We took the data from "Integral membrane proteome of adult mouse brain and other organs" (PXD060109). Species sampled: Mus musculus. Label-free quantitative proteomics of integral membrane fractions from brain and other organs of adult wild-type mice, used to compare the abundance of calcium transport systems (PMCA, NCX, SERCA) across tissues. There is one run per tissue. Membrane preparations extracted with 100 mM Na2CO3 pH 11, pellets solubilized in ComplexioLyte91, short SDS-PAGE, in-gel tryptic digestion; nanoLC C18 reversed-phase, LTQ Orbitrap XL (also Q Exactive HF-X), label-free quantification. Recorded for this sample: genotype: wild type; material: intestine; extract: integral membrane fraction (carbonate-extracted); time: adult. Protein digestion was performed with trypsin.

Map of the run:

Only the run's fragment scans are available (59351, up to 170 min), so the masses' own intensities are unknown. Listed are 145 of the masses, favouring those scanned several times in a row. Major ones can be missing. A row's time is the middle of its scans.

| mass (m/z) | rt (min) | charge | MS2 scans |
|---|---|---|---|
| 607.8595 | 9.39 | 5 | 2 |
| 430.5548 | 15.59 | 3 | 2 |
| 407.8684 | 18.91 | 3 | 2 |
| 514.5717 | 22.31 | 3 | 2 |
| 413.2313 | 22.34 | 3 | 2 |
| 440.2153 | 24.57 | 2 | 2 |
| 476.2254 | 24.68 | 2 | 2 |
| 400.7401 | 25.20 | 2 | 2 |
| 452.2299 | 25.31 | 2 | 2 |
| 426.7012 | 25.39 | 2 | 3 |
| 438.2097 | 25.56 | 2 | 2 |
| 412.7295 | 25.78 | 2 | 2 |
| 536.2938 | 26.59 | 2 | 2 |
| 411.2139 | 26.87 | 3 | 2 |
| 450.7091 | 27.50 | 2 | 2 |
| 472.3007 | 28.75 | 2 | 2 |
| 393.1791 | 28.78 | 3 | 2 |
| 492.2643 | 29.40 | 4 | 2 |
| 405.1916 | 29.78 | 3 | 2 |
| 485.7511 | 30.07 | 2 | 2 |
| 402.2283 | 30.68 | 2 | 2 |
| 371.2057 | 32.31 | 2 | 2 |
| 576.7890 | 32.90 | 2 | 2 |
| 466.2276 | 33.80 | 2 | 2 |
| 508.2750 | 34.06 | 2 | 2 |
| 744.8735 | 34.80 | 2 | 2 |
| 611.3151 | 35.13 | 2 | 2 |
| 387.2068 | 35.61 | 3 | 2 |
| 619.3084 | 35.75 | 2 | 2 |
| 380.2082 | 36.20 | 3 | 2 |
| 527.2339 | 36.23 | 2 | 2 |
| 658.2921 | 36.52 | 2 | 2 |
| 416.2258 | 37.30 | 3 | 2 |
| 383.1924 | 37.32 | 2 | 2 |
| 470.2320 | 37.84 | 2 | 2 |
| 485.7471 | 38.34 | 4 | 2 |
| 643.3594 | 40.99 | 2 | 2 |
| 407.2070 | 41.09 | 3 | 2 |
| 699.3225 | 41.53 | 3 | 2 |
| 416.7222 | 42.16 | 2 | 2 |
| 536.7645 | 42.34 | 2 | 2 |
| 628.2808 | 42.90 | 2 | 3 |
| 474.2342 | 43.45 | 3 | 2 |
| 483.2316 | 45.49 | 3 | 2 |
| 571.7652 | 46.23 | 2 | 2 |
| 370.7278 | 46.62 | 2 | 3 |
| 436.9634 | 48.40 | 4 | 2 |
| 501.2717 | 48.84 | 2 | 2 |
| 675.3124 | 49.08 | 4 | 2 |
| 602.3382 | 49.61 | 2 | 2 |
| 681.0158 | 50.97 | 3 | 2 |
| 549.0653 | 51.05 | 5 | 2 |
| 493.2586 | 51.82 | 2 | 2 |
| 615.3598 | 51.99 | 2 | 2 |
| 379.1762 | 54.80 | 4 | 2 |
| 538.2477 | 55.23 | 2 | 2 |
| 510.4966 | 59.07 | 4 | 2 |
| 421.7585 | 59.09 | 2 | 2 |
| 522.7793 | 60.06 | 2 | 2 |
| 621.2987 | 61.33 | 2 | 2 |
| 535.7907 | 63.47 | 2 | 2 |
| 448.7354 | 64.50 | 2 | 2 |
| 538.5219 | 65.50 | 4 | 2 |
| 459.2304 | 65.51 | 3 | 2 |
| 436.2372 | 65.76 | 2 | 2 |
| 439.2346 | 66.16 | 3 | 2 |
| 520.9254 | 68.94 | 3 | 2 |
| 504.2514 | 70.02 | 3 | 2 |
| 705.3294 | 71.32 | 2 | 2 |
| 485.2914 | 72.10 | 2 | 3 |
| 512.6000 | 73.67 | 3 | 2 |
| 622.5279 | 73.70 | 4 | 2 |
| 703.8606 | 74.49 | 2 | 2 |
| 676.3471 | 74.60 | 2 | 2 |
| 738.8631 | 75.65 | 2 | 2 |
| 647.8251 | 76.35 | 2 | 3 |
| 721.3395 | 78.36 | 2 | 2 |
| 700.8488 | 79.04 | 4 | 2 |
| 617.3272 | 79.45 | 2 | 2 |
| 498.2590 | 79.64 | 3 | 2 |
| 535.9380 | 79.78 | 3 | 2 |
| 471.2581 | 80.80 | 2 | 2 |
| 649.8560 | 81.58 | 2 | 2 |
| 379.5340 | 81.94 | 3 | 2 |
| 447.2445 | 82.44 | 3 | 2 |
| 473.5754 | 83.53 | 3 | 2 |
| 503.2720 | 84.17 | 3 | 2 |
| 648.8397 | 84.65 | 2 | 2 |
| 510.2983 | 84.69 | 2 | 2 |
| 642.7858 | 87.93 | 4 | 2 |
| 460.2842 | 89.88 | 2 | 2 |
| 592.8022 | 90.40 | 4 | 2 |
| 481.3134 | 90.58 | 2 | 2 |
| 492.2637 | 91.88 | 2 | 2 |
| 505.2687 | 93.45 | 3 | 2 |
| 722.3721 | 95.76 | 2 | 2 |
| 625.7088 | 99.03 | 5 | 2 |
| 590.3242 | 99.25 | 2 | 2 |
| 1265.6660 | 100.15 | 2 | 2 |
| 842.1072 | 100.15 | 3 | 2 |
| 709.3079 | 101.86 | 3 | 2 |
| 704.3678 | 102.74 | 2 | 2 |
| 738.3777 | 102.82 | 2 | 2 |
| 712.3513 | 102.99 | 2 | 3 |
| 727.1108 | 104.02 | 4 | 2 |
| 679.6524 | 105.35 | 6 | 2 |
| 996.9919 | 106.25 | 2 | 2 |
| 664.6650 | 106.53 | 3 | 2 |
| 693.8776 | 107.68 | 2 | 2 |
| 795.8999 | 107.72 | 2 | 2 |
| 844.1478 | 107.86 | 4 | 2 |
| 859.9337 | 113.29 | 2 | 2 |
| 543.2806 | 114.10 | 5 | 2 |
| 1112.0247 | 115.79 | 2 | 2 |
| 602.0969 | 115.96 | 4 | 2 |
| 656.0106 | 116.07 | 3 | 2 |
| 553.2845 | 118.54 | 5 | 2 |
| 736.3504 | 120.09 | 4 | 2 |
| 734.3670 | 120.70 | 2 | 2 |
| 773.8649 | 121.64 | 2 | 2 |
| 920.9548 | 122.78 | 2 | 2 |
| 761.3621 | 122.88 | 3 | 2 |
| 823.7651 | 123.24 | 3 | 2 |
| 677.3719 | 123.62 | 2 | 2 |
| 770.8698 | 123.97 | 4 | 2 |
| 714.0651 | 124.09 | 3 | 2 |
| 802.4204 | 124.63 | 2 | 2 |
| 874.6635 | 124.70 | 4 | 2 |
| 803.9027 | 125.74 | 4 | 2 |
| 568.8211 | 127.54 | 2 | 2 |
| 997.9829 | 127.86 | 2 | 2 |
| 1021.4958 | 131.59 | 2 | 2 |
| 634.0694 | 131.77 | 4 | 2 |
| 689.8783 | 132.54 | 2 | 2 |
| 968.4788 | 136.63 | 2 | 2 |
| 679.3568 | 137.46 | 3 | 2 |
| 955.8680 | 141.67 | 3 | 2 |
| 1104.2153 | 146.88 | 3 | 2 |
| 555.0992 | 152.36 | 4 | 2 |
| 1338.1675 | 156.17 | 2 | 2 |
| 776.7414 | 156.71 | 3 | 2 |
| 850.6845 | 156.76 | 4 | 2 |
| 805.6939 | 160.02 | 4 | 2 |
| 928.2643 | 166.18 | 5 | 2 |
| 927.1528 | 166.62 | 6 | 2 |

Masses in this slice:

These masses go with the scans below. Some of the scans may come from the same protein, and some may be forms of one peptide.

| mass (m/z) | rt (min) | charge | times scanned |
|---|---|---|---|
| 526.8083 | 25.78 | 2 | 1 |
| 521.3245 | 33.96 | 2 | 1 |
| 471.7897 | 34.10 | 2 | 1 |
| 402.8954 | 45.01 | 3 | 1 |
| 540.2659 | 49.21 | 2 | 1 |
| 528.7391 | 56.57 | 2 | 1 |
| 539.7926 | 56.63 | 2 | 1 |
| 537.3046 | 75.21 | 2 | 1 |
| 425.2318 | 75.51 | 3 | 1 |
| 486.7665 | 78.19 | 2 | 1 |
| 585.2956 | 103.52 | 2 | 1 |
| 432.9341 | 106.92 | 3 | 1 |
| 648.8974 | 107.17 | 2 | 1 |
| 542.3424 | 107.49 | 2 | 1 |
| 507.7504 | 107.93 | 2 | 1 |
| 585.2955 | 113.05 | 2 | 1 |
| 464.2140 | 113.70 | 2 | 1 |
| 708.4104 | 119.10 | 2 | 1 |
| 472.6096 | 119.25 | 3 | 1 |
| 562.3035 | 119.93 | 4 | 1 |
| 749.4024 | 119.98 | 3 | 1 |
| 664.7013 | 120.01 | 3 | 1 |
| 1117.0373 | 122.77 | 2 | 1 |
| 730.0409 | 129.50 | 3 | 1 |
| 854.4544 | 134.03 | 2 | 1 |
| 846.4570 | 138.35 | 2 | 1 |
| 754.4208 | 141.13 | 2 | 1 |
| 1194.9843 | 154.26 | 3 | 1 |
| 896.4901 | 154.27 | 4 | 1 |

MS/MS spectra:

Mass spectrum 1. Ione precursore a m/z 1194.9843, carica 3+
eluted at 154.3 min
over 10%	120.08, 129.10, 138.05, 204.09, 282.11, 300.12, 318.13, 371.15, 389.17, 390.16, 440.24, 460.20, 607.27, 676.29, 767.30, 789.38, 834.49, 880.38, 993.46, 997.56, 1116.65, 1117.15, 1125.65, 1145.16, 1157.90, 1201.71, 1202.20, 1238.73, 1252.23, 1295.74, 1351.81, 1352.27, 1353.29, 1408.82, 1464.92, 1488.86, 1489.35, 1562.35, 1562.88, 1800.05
Putative IDs:
- [+42.0106]-SSTAAFC[+57.0215]LLSTLGGYLVTSFLLLKYPALLHQR, probability 99%
Protein: Lysophospholipase D GDPD1 (Gdpd1, Q9CRY7)
Identified fragments:
  120.08 immonium F
  300.12 b3-H2O
  318.13 b3
  371.15 b4-H2O
  389.17 b4
  440.24 y3
  460.20 b5
  607.27 b6
  767.30 b7
  834.49 y7
  880.38 b8
  993.46 b9
  997.56 y8
  1116.65 y19 2+
  1117.15 y19 2+ isotope
  1125.65 y9
  1145.16 y20 2+
  1201.71 y21 2+
  1238.73 y10
  1252.23 y22 2+
  1295.74 y23 2+
  1351.81 y11
  1352.27 y24 2+
  1408.82 y25 2+
  1464.92 y12
  1488.86 y26 2+
  1562.35 y27 2+
  1800.05 y15

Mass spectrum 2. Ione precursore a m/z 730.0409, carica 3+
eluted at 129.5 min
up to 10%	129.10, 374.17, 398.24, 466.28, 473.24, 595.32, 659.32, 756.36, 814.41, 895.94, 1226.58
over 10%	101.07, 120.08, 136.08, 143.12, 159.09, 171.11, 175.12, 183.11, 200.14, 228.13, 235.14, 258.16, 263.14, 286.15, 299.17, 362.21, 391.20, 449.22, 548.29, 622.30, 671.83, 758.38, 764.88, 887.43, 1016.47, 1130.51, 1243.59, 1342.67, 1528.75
Putative IDs:
- GIQVYVWVLNEEYEYKR, probability 99%
Protein: Lysophospholipase D GDPD1 (Gdpd1, Q9CRY7)
Identified fragments:
  101.07 immonium Q
  136.08 immonium Y
  143.12 a2
  159.09 immonium W
  171.11 b2
  175.12 y1
  200.14 internal QV-CO
  228.13 internal QV
  235.14 internal VY-CO
  258.16 internal VW-CO
  263.14 internal VY
  286.15 internal VW
  299.17 b3
  362.21 internal VYV
  391.20 internal QVY
  398.24 b4
  449.22 internal YVW
  466.28 y3
  548.29 internal VYVW
  595.32 y4
  622.30 y9 2+
  671.83 y10 2+
  756.36 y11-NH3 2+
  758.38 y5
  764.88 y11 2+
  814.41 y12 2+
  887.43 y6
  895.94 y13 2+
  1016.47 y7
  1130.51 y8
  1226.58 y9-NH3
  1243.59 y9
  1342.67 y10
  1528.75 y11

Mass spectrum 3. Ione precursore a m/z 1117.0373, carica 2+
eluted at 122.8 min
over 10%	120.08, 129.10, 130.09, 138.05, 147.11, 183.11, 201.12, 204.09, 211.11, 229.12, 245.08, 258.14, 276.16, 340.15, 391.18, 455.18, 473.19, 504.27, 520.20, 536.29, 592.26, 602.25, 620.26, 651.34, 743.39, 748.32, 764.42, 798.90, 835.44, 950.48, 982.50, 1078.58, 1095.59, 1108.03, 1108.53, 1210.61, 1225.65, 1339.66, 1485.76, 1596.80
Putative IDs:
- EVEDFQPYFKGEIFLDEK, probability 99%
Protein: Peroxiredoxin-like 2A (Prxl2a, Q9CYH2)
Identified fragments:
  120.08 immonium F
  129.10 y1-H2O
  130.09 y1-NH3
  147.11 y1
  201.12 a2
  211.11 b2-H2O
  229.12 b2
  245.08 internal ED
  258.14 y2-H2O
  276.16 y2
  340.15 b3-H2O
  391.18 y3
  455.18 b4-H2O
  473.19 b4
  504.27 y4
  520.20 internal EDFQ
  536.29 internal PYFK
  592.26 a5
  602.25 b5-H2O
  620.26 b5
  651.34 y5
  743.39 y12 2+
  748.32 b6
  764.42 y6
  798.90 y13-NH3 2+
  950.48 y8
  1078.58 y9
  1108.03 precursor-H2O 2+
  1108.53 precursor-NH3 2+
  1225.65 y10
  1485.76 y12
  1596.80 y13-NH3

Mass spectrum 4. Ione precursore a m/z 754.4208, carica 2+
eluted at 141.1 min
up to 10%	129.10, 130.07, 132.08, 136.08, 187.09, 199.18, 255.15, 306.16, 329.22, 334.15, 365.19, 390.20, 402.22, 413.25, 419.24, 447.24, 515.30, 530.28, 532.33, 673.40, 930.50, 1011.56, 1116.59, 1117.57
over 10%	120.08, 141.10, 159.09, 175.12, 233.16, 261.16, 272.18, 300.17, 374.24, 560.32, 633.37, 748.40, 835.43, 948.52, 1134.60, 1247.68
Putative IDs:
- FLIWLSDTLLMR, probability 99%
Protein: Lysophospholipase D GDPD1 (Gdpd1, Q9CRY7)
Identified fragments:
  120.08 immonium F
  159.09 immonium W
  175.12 y1
  233.16 a2
  261.16 b2
  272.18 internal IW-CO
  300.17 internal IW
  306.16 y2
  374.24 b3
  402.22 y3-NH3
  413.25 internal LIW
  419.24 y3
  515.30 y4-NH3
  532.33 y4
  560.32 b4
  633.37 y5
  673.40 b5
  748.40 y6
  835.43 y7
  930.50 y8-H2O
  948.52 y8
  1116.59 y9-H2O
  1117.57 y9-NH3
  1134.60 y9
  1247.68 y10

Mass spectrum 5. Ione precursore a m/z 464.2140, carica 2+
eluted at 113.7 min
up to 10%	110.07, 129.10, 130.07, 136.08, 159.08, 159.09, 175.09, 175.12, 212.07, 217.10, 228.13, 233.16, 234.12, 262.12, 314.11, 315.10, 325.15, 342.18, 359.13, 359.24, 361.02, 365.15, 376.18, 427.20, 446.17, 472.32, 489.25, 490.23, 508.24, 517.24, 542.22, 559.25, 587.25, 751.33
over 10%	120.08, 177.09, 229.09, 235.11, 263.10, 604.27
Putative IDs:
- DFLNNFSA, probability 98%
Protein: Lysophospholipase D GDPD1 (Gdpd1, Q9CRY7)
Identified fragments:
  120.08 immonium F
  159.08 y2-H2O
  177.09 y2
  228.13 internal LN
  229.09 internal NN
  234.12 internal NF-CO
  235.11 a2
  262.12 internal NF
  263.10 b2
  342.18 internal LNN
  376.18 b3
  489.25 internal FLNN
  490.23 b4
  587.25 b5-NH3
  604.27 b5
  751.33 b6

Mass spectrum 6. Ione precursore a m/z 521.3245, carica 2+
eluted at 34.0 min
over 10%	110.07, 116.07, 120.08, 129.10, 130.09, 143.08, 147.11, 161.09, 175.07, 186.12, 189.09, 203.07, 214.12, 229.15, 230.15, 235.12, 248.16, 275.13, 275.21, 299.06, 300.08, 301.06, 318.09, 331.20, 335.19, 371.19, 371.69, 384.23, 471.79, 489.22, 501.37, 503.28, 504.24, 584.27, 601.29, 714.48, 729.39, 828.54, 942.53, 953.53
Putative IDs:
- VNNNVLIKK, probability 99%
Protein: Lysophospholipase D GDPD1 (Gdpd1, Q9CRY7)
Identified fragments:
  129.10 y1-H2O
  130.09 y1-NH3
  147.11 y1
  186.12 a2
  214.12 b2
  275.21 y2
  501.37 y4
  714.48 y6

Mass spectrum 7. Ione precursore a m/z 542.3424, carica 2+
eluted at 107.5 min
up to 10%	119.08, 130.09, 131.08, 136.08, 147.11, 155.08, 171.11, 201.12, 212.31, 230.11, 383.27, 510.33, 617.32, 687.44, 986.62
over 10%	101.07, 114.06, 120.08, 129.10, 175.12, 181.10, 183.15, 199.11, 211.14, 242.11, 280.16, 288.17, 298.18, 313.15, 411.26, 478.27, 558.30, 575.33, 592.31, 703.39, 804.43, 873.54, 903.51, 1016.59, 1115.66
Putative IDs:
- PLSVLEAVKK, probability 99%
Protein: Peroxiredoxin-like 2A (Prxl2a, Q9CYH2)
Identified fragments:
  129.10 y1-H2O
  130.09 y1-NH3
  147.11 y1
  183.15 a2
  211.14 b2
  280.16 b3-H2O
  298.18 b3
  510.33 b5
  687.44 y6
  873.54 y8
  986.62 y9

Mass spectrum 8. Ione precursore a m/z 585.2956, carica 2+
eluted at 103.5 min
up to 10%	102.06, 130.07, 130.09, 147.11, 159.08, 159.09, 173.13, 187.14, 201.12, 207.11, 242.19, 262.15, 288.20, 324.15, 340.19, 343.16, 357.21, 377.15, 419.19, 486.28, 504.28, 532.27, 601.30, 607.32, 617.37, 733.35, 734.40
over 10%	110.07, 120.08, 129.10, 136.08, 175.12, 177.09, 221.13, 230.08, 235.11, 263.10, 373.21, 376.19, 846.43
Putative IDs:
- LKDFLNN[+0.9840]FSA, probability 65%
- LKDFLN[+0.9840]NFSA, probability 30%
Protein: Lysophospholipase D GDPD1 (Gdpd1, Q9CRY7)
Identified fragments for the leading candidate:
  120.08 immonium F
  159.08 y2-H2O
  177.09 y2
  242.19 b2
  324.15 y3
  340.19 b3-NH3
  343.16 internal LNN[+0.9840]
  357.21 b3
  376.19 internal DFL
  377.15 internal NN[+0.9840]F
  504.28 b4
  617.37 b5
  846.43 b7

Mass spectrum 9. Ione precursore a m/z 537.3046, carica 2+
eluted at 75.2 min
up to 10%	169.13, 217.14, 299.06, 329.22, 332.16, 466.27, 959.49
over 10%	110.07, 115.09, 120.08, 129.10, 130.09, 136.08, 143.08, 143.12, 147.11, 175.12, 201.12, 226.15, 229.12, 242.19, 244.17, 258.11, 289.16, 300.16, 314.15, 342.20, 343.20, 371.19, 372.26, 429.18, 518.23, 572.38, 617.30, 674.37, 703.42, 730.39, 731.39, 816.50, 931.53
Putative IDs:
- AADLMSLKPK, probability 99%
Protein: Peroxiredoxin-like 2A (Prxl2a, Q9CYH2)
Identified fragments:
  115.09 a2
  129.10 y1-H2O
  130.09 y1-NH3
  143.08 b2
  147.11 y1
  201.12 internal SL
  226.15 y2-H2O
  229.12 internal DL
  242.19 internal LK
  244.17 y2
  258.11 b3
  300.16 internal ADL
  314.15 internal LMS-H2O
  332.16 internal LMS
  343.20 a4
  371.19 b4
  372.26 y3
  466.27 y8 2+
  572.38 y5
  703.42 y6
  816.50 y7
  931.53 y8

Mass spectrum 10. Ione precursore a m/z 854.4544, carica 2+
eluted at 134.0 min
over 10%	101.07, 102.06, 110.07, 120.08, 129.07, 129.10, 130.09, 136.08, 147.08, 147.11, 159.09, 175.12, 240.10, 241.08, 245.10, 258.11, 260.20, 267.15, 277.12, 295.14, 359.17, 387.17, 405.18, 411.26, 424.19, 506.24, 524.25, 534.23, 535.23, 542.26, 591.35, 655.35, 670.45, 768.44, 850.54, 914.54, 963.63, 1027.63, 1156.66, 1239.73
Putative IDs:
- EQFFEIPM[+15.9949]PSIILK, probability 99%
Protein: Lysophospholipase D GDPD1 (Gdpd1, Q9CRY7)
Identified fragments:
  101.07 immonium Q
  102.06 a1
  120.08 immonium F
  129.10 y1-H2O
  130.09 y1-NH3
  147.11 y1
  240.10 b2-H2O
  241.08 b2-NH3
  245.10 internal PM[+15.9949]
  258.11 b2
  260.20 y2
  267.15 internal FF-CO
  277.12 internal FE
  295.14 internal FF
  387.17 b3-H2O
  405.18 b3
  411.26 internal PSII
  424.19 internal FFE
  534.23 b4-H2O
  542.26 internal PM[+15.9949]PSI
  655.35 internal PM[+15.9949]PSII
  670.45 y6
  850.54 y8-CH4SO
  914.54 y8
  963.63 y9-CH4SO
  1027.63 y9
  1156.66 y10
  1239.73 y11-CH4SO

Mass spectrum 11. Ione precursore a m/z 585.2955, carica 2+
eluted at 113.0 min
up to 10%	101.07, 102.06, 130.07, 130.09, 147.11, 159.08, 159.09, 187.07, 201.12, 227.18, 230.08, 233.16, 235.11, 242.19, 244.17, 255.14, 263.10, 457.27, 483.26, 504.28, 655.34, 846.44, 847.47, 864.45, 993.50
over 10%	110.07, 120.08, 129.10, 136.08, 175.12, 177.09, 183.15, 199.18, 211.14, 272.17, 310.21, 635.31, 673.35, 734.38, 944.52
Putative IDs:
- LKDFLNN[+0.9840]FSA, probability 40%
- LKDFLN[+0.9840]NFSA, probability 30%
Protein: Lysophospholipase D GDPD1 (Gdpd1, Q9CRY7), if the peptide is right
Identified fragments for the leading candidate:
  120.08 immonium F
  159.08 y2-H2O
  177.09 y2
  242.19 b2
  504.28 b4
  846.44 b7
  993.50 b8

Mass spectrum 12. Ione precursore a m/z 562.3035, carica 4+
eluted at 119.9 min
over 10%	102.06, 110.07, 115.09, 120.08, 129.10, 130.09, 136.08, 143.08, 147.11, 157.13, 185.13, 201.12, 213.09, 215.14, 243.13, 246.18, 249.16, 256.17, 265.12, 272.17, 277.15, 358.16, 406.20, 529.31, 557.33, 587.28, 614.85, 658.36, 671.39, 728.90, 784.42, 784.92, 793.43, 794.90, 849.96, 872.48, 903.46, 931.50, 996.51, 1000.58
Putative IDs:
- AALEYLEDIDLKTLEKEPR, probability 99%
Protein: Peroxiredoxin-like 2A (Prxl2a, Q9CYH2)
Identified fragments:
  102.06 immonium E
  115.09 a2
  136.08 immonium Y
  143.08 b2
  157.13 internal AL-CO
  185.13 internal AL
  215.14 internal TL
  243.13 internal LE
  249.16 internal YL-CO
  256.17 b3
  272.17 y2
  277.15 internal YL
  358.16 internal LED
  406.20 internal LEY
  529.31 y4
  557.33 y9 2+
  614.85 y10 2+
  658.36 y5
  671.39 y11 2+
  728.90 y12 2+
  784.42 y13-H2O 2+
  784.92 y13-H2O 2+ isotope
  793.43 y13 2+
  849.96 y14 2+
  872.48 y7
  931.50 y15 2+
  1000.58 y8

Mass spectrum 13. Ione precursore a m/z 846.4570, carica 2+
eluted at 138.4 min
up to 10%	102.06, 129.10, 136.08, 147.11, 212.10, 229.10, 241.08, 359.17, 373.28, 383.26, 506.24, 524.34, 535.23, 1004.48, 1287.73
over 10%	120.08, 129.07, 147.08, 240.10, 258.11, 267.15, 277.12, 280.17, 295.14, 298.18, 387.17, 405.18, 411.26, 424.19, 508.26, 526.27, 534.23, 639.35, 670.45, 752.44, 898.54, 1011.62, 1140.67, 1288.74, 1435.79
Against scan 10, the neutral mass is about 15.99 Da lighter. Shared peaks include that scan's b2, b3, y1 and y6. Moved by the same mass: scan 10's y8 to 898.54, y9 to 1011.62, y10 to 1140.67.
Putative IDs:
- EQFFEIPMPSIILK, probability 99%
Protein: Lysophospholipase D GDPD1 (Gdpd1, Q9CRY7)
Identified fragments:
  102.06 a1
  120.08 immonium F
  129.10 y1-H2O
  147.11 y1
  229.10 internal PM
  240.10 b2-H2O
  241.08 b2-NH3
  258.11 b2
  267.15 internal FF-CO
  277.12 internal FE
  280.17 internal PSI-H2O
  295.14 internal FF
  298.18 internal PSI
  373.28 y3
  387.17 b3-H2O
  405.18 b3
  411.26 internal PSII
  424.19 internal FFE
  524.34 internal PSIIL
  526.27 internal PMPSI
  534.23 b4-H2O
  639.35 internal PMPSII
  670.45 y6
  898.54 y8
  1011.62 y9
  1140.67 y10
  1287.73 y11
  1288.74 y11 isotope

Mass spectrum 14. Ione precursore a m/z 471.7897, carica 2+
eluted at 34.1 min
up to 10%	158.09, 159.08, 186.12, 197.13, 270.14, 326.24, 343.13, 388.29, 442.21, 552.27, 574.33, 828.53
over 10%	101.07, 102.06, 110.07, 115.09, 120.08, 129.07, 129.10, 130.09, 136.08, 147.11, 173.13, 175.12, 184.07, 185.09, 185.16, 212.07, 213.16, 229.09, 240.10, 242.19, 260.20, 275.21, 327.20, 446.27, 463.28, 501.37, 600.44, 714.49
Against scan 6, the neutral mass is about 99.07 Da lighter. Recurring here: scan 6's y1, y2, y4 and y6.
Putative IDs:
- NNNVLIKK, probability 99%
Protein: Lysophospholipase D GDPD1 (Gdpd1, Q9CRY7)
Identified fragments:
  129.10 y1-H2O
  130.09 y1-NH3
  147.11 y1
  212.07 b2-NH3
  229.09 b2
  275.21 y2
  326.24 internal VLI
  327.20 internal NVL
  343.13 b3
  388.29 y3
  442.21 b4
  463.28 precursor-NH3 2+
  501.37 y4
  600.44 y5
  714.49 y6
  828.53 y7

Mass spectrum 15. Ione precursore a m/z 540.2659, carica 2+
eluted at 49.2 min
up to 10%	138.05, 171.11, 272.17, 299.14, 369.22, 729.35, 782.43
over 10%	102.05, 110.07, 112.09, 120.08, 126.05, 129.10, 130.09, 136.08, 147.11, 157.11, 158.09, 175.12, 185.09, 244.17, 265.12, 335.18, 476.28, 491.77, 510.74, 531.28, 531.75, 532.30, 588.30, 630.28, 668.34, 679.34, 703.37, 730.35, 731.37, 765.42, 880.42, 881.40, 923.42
Putative IDs:
- RPGC[+57.0215]FLC[+71.0371]R, probability 40%
Protein: Peroxiredoxin-like 2A (Prxl2a, Q9CYH2), if the peptide is right
Identified fragments:
  112.09 immonium R-NH3
  120.08 immonium F
  157.11 y1-H2O
  158.09 y1-NH3
  175.12 y1
  531.75 precursor-NH3 2+
  731.37 b6
  923.42 y7

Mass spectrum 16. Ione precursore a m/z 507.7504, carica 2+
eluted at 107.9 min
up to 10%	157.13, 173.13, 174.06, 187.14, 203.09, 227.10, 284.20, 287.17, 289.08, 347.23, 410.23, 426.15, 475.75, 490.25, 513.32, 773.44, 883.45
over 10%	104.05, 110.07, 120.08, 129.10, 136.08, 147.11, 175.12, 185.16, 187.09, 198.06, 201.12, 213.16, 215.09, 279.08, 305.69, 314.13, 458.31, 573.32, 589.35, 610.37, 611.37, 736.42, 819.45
Putative IDs:
- MM[+15.9949]FMGLIR, probability 85%
- M[+15.9949]MFMGLIR, probability 15%
Protein: Peroxiredoxin-like 2A (Prxl2a, Q9CYH2)
Identified fragments for the leading candidate:
  104.05 immonium M
  120.08 immonium F
  175.12 y1
  215.09 b2-CH4SO
  279.08 b2
  426.15 b3
  458.31 y4
  475.75 precursor-CH4SO 2+
  589.35 y5
  736.42 y6
  819.45 y7-CH4SO
  883.45 y7
Likely also present: VLAITSYSIPESIK [z=3] - y1 147.11, b2 213.16, b3 284.20, y3 347.23, y5 573.32, y7 773.44

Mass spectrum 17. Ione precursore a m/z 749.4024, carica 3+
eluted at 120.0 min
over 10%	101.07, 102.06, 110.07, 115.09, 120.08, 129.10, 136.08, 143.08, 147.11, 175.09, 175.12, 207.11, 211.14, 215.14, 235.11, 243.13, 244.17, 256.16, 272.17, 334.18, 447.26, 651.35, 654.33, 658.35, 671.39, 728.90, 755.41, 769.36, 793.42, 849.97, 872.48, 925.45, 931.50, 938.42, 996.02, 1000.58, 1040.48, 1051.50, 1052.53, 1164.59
The same neutral mass as scan 12, in a different charge state and at about the same time. The peaks in common include scan 12's y5, y7, y8, y11 2+, y12 2+, y13 2+, y14 2+ and y15 2+.
Putative IDs:
- AALEYLEDIDLKTLEKEPR, probability 99%
Protein: Peroxiredoxin-like 2A (Prxl2a, Q9CYH2)
Identified fragments:
  102.06 immonium E
  115.09 a2
  136.08 immonium Y
  143.08 b2
  175.12 y1
  256.16 b3
  272.17 y2
  658.35 y5
  671.39 y11 2+
  728.90 y12 2+
  793.42 y13 2+
  849.97 y14 2+
  872.48 y7
  931.50 y15 2+
  996.02 y16 2+
  1000.58 y8

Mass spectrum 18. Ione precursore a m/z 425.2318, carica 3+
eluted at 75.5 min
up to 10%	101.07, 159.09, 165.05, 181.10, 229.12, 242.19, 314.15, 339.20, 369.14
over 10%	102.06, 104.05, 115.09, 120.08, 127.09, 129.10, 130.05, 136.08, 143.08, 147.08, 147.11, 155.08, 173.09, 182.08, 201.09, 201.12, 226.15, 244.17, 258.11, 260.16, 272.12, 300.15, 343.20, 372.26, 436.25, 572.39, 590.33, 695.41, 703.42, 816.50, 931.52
Against scan 9, this peptide measures about 200.08 Da heavier. Recurring here: that scan's y1, y2, y3, y6, y7 and y8.
Putative IDs:
- AEAADLMSLKPK, probability 99%
Protein: Peroxiredoxin-like 2A (Prxl2a, Q9CYH2)
Identified fragments:
  102.06 immonium E
  104.05 immonium M
  129.10 y1-H2O
  147.11 y1
  173.09 a2
  201.09 b2
  226.15 y2-H2O
  244.17 y2
  258.11 internal AAD
  272.12 b3
  300.15 internal ADL
  372.26 y3
  703.42 y6
  816.50 y7
  931.52 y8

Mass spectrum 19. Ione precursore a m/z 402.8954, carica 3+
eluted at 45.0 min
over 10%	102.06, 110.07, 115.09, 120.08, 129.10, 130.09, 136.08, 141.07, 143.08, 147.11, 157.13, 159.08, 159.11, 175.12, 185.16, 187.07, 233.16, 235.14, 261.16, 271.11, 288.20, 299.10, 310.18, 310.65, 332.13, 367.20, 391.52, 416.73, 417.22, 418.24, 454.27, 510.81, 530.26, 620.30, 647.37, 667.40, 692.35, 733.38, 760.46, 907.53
Putative IDs:
- GEIFLDEKKK, probability 99%
Protein: Peroxiredoxin-like 2A (Prxl2a, Q9CYH2)
Identified fragments:
  102.06 immonium E
  120.08 immonium F
  129.10 y1-H2O
  130.09 y1-NH3
  147.11 y1
  159.08 a2
  187.07 b2
  454.27 y7 2+
  510.81 y8 2+
  647.37 y5
  760.46 y6
  907.53 y7

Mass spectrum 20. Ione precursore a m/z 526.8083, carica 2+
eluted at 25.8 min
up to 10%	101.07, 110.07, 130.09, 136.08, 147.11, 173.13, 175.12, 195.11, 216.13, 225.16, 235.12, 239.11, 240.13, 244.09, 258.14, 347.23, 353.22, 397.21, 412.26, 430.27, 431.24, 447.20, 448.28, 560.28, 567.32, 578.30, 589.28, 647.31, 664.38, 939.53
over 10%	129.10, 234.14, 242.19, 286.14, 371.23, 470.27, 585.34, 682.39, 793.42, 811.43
Putative IDs:
- LKEPHTISK, probability 99%
Protein: Lysophospholipase D GDPD1 (Gdpd1, Q9CRY7)
Identified fragments:
  110.07 immonium H
  129.10 y1-H2O
  130.09 y1-NH3
  147.11 y1
  216.13 y2-H2O
  225.16 b2-NH3
  234.14 y2
  235.12 internal PH
  239.11 internal HT
  240.13 internal KE-H2O
  242.19 b2
  258.14 internal KE
  347.23 y3
  353.22 b3-H2O
  371.23 b3
  397.21 y7-H2O 2+
  430.27 y4-H2O
  448.28 y4
  470.27 y8 2+
  567.32 y5-H2O
  585.34 y5
  664.38 y6-H2O
  682.39 y6
  793.42 y7-H2O
  811.43 y7
  939.53 y8

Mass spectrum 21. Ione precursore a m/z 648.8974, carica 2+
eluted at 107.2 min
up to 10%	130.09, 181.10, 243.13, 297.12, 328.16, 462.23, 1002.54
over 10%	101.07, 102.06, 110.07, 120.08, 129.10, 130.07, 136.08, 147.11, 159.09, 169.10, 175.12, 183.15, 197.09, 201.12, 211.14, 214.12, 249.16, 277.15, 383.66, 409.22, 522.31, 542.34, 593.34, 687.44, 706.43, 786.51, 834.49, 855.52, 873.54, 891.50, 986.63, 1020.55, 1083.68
Compared with scan 7, this peptide measures about 213.11 Da heavier. Recurring here: scan 7's y1, y6, y8 and y9.
Putative IDs:
- VNPLSVLEAVKK, probability 99%
Protein: Peroxiredoxin-like 2A (Prxl2a, Q9CYH2)
Identified fragments:
  102.06 immonium E
  129.10 y1-H2O
  130.09 y1-NH3
  147.11 y1
  197.09 b2-NH3
  214.12 b2
  542.34 y10 2+
  687.44 y6
  786.51 y7
  873.54 y8
  986.63 y9
  1083.68 y10

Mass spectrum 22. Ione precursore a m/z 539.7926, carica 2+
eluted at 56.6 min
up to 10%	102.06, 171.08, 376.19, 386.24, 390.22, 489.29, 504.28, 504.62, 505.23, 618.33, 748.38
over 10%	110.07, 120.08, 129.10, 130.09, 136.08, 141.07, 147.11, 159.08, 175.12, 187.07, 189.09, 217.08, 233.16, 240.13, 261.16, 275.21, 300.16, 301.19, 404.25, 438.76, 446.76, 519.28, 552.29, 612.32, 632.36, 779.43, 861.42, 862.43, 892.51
Compared with scan 19, this peptide measures about 128.09 Da lighter. Recurring here: that scan's b2 and y1. Moved by the same mass, divided by the ion's charge: that scan's y5 to 519.28 (y4 here), y6 to 632.36 (y5 here), y7 to 779.43 (y6 here), y7 2+ to 390.22 (y6 2+ here), y8 2+ to 446.76 (y7 2+ here).
Putative IDs:
- GEIFLDEKK, probability 99%
Protein: Peroxiredoxin-like 2A (Prxl2a, Q9CYH2)
Identified fragments:
  102.06 immonium E
  120.08 immonium F
  129.10 y1-H2O
  130.09 y1-NH3
  147.11 y1
  159.08 a2
  187.07 b2
  233.16 internal IF-CO
  261.16 internal IF
  275.21 y2
  300.16 b3
  376.19 internal FLD
  386.24 y3-H2O
  390.22 y6 2+
  404.25 y3
  446.76 y7 2+
  505.23 internal FLDE
  519.28 y4
  632.36 y5
  779.43 y6
  892.51 y7

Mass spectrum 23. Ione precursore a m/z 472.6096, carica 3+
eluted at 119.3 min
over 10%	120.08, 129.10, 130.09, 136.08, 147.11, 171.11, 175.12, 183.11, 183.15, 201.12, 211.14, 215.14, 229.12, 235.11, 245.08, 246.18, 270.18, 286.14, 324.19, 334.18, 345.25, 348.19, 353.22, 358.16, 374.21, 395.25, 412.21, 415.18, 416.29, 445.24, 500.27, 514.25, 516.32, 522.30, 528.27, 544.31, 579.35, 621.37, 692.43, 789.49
Putative IDs:
- LDELGVPLYAVVK, probability 99%
Protein: Peroxiredoxin-like 2A (Prxl2a, Q9CYH2)
Identified fragments:
  129.10 y1-H2O
  130.09 y1-NH3
  136.08 immonium Y
  147.11 y1
  171.11 internal LG
  183.15 internal PL-CO
  201.12 a2
  211.14 internal PL
  229.12 b2
  235.11 internal YA
  245.08 internal DE
  246.18 y2
  270.18 internal LGV
  334.18 internal YAV
  345.25 y3
  348.19 internal LYA
  358.16 b3
  374.21 internal PLY
  395.25 y7 2+
  415.18 internal DELG
  416.29 y4
  445.24 internal PLYA
  500.27 a5
  528.27 b5
  544.31 internal PLYAV
  579.35 y5
  692.43 y6
  789.49 y7

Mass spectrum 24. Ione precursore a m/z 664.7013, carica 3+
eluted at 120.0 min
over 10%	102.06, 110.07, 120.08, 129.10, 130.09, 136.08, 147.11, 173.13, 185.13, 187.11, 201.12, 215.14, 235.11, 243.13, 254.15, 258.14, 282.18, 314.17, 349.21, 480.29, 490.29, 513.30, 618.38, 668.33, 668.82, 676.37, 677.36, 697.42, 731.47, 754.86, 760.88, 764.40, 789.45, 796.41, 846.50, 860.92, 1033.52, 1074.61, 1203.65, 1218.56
Putative IDs:
- KAALEYLEDIDLKTLEK, probability 99%
Protein: Peroxiredoxin-like 2A (Prxl2a, Q9CYH2)
Identified fragments:
  102.06 immonium E
  129.10 y1-H2O
  130.09 y1-NH3
  136.08 immonium Y
  147.11 y1
  185.13 internal AL
  215.14 internal TL
  243.13 internal LE
  254.15 b3-NH3
  258.14 y2-H2O
  314.17 internal ALE
  480.29 y8 2+
  490.29 y4
  513.30 b5
  618.38 y5
  676.37 b6
  731.47 y6
  789.45 b7
  796.41 y13-NH3 2+
  846.50 y7
  1033.52 b9
  1074.61 y9
  1203.65 y10

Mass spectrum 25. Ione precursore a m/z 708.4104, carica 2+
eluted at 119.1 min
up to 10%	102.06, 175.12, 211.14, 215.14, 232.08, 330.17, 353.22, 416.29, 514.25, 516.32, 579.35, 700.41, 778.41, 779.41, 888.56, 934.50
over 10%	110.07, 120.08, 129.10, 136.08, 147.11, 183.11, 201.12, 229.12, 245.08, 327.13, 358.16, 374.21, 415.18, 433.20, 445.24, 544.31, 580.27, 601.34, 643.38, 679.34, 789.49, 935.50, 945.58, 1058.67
The same neutral mass as scan 23, in a different charge state and at about the same time. Shared peaks include scan 23's b2, b3, y1, y4, y5 and y7.
Putative IDs:
- LDELGVPLYAVVK, probability 99%
Protein: Peroxiredoxin-like 2A (Prxl2a, Q9CYH2)
Identified fragments:
  102.06 immonium E
  129.10 y1-H2O
  136.08 immonium Y
  147.11 y1
  201.12 a2
  211.14 internal PL
  229.12 b2
  245.08 internal DE
  330.17 a3
  358.16 b3
  374.21 internal PLY
  415.18 internal DELG
  416.29 y4
  445.24 internal PLYA
  544.31 internal PLYAV
  579.35 y5
  643.38 internal PLYAVV
  789.49 y7
  888.56 y8
  945.58 y9
  1058.67 y10

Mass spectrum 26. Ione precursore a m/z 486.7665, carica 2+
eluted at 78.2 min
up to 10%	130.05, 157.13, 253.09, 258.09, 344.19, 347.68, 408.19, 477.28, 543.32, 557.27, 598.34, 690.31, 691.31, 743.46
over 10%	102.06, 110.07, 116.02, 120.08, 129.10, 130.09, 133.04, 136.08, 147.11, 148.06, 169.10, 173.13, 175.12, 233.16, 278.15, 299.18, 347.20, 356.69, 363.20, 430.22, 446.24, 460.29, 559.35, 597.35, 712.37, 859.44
Putative IDs:
- LFDHLTAR, probability 99%
Protein: Lysophospholipase D GDPD1 (Gdpd1, Q9CRY7)
Identified fragments:
  110.07 immonium H
  120.08 immonium F
  175.12 y1
  233.16 a2
  253.09 internal DH
  299.18 y5 2+
  347.20 y3
  347.68 y6-H2O 2+
  356.69 y6 2+
  430.22 y7 2+
  460.29 y4
  597.35 y5
  712.37 y6
  859.44 y7

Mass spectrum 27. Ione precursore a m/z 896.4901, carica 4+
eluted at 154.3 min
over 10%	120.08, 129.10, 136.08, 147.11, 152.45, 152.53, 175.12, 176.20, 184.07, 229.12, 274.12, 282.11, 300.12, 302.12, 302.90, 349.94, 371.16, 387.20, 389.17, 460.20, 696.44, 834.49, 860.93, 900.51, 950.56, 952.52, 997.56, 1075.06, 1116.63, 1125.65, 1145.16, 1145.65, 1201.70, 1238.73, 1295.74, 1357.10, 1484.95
The same neutral mass as scan 1, in a different charge state and at about the same time. The peaks in common include that scan's b5, y7, y8, y9, y10, y20 2+, y21 2+ and y23 2+.
Putative IDs:
- [+42.0106]-SSTAAFC[+57.0215]LLSTLGGYLVTSFLLLKYPALLHQR, probability 90%
Protein: Lysophospholipase D GDPD1 (Gdpd1, Q9CRY7)
Identified fragments:
  120.08 immonium F
  136.08 immonium Y
  175.12 y1
  274.12 internal C[+57.0215]L
  300.12 b3-H2O
  371.16 b4-H2O
  387.20 internal C[+57.0215]LL
  389.17 b4
  460.20 b5
  834.49 y7
  997.56 y8
  1125.65 y9
  1145.16 y20 2+
  1201.70 y21 2+
  1238.73 y10
  1295.74 y23 2+

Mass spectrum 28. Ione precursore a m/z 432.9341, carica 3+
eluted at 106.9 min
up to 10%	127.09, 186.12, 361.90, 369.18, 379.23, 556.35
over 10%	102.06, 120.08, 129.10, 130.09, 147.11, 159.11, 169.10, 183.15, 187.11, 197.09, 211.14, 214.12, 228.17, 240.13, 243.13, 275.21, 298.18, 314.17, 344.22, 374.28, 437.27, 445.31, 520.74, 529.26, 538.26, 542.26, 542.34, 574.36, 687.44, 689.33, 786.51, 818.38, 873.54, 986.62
Same neutral mass as scan 21, at another charge and at about the same time. The peaks in common include scan 21's b2, y1, y6, y7, y8, y9 and y10 2+.
Putative IDs:
- VNPLSVLEAVKK, probability 99%
Protein: Peroxiredoxin-like 2A (Prxl2a, Q9CYH2)
Identified fragments:
  102.06 immonium E
  129.10 y1-H2O
  130.09 y1-NH3
  147.11 y1
  186.12 a2
  197.09 b2-NH3
  214.12 b2
  275.21 y2
  298.18 internal PLS
  314.17 internal LEA
  344.22 y6 2+
  361.90 y10 3+
  374.28 y3
  437.27 y8 2+
  445.31 y4
  542.34 y10 2+
  556.35 y5-H2O
  574.36 y5
  687.44 y6
  786.51 y7
  873.54 y8
  986.62 y9

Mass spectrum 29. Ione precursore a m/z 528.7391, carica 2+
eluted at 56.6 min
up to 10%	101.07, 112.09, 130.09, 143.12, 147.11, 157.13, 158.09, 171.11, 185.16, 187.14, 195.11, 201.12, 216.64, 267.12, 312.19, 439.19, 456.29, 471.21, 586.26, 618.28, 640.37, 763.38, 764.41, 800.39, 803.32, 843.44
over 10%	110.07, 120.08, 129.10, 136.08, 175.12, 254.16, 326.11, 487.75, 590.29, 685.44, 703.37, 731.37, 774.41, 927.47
Putative IDs:
- RPGC[+57.0215]FLC[+47.9847]R, probability 90%
Protein: Peroxiredoxin-like 2A (Prxl2a, Q9CYH2)
Identified fragments:
  112.09 immonium R-NH3
  120.08 immonium F
  158.09 y1-NH3
  175.12 y1
  254.16 b2
  326.11 y2
  439.19 y3
  471.21 b4
  586.26 y4
  590.29 a5
  618.28 b5
  703.37 a6
  731.37 b6
  803.32 y6

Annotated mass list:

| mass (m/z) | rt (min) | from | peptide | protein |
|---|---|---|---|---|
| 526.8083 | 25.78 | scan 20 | LKEPHTISK | Gdpd1 |
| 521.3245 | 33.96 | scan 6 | VNNNVLIKK | Gdpd1 |
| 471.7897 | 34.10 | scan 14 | NNNVLIKK | Gdpd1 |
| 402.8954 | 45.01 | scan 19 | GEIFLDEKKK | Prxl2a |
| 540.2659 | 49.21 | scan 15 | RPGC[+57.0215]FLC[+71.0371]R (only a guess) | Prxl2a, if the peptide is right |
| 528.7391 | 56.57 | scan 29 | RPGC[+57.0215]FLC[+47.9847]R | Prxl2a |
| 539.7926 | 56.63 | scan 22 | GEIFLDEKK | Prxl2a |
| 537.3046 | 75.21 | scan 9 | AADLMSLKPK | Prxl2a |
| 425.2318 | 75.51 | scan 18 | AEAADLMSLKPK | Prxl2a |
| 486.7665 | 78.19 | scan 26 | LFDHLTAR | Gdpd1 |
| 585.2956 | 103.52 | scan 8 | LKDFLNN[+0.9840]FSA (site uncertain) | Gdpd1 |
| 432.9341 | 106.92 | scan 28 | VNPLSVLEAVKK | Prxl2a |
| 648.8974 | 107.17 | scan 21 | VNPLSVLEAVKK | Prxl2a |
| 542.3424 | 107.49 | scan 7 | PLSVLEAVKK | Prxl2a |
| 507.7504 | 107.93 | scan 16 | MM[+15.9949]FMGLIR (site uncertain) | Prxl2a |
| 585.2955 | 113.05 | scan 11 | LKDFLNN[+0.9840]FSA (only a guess) | Gdpd1, if the peptide is right |
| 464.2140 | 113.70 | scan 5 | DFLNNFSA | Gdpd1 |
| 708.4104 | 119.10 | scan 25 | LDELGVPLYAVVK | Prxl2a |
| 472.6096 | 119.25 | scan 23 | LDELGVPLYAVVK | Prxl2a |
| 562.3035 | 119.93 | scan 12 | AALEYLEDIDLKTLEKEPR | Prxl2a |
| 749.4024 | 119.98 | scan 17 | AALEYLEDIDLKTLEKEPR | Prxl2a |
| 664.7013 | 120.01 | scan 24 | KAALEYLEDIDLKTLEK | Prxl2a |
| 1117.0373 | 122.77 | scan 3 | EVEDFQPYFKGEIFLDEK | Prxl2a |
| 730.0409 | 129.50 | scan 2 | GIQVYVWVLNEEYEYKR | Gdpd1 |
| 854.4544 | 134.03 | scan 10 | EQFFEIPM[+15.9949]PSIILK | Gdpd1 |
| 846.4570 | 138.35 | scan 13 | EQFFEIPMPSIILK | Gdpd1 |
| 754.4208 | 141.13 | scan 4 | FLIWLSDTLLMR | Gdpd1 |
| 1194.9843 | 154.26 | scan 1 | [+42.0106]-SSTAAFC[+57.0215]LLSTLGGYLVTSFLLLKYPALLHQR | Gdpd1 |
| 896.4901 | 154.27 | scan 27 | [+42.0106]-SSTAAFC[+57.0215]LLSTLGGYLVTSFLLLKYPALLHQR | Gdpd1 |

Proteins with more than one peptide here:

- Scans 1, 2, 4, 5, 6, 8, 10, 13, 14, 20, 26 and 27: 10 peptides of Lysophospholipase D GDPD1 (Gdpd1, Q9CRY7). These scans cover residues 2-33, 154-162, 224-246, 250-261, 264-288 and 305-314 of its 314 residues. Scan 11 may belong here too.
- Scans 3, 7, 9, 12, 16, 17, 18, 19, 21, 22, 23, 24, 25, 28 and 29: 12 peptides of Peroxiredoxin-like 2A (Prxl2a, Q9CYH2). These scans cover residues 32-51, 71-103, 109-128, 137-144 and 196-207 of its 218 residues. Scan 15 may belong here too.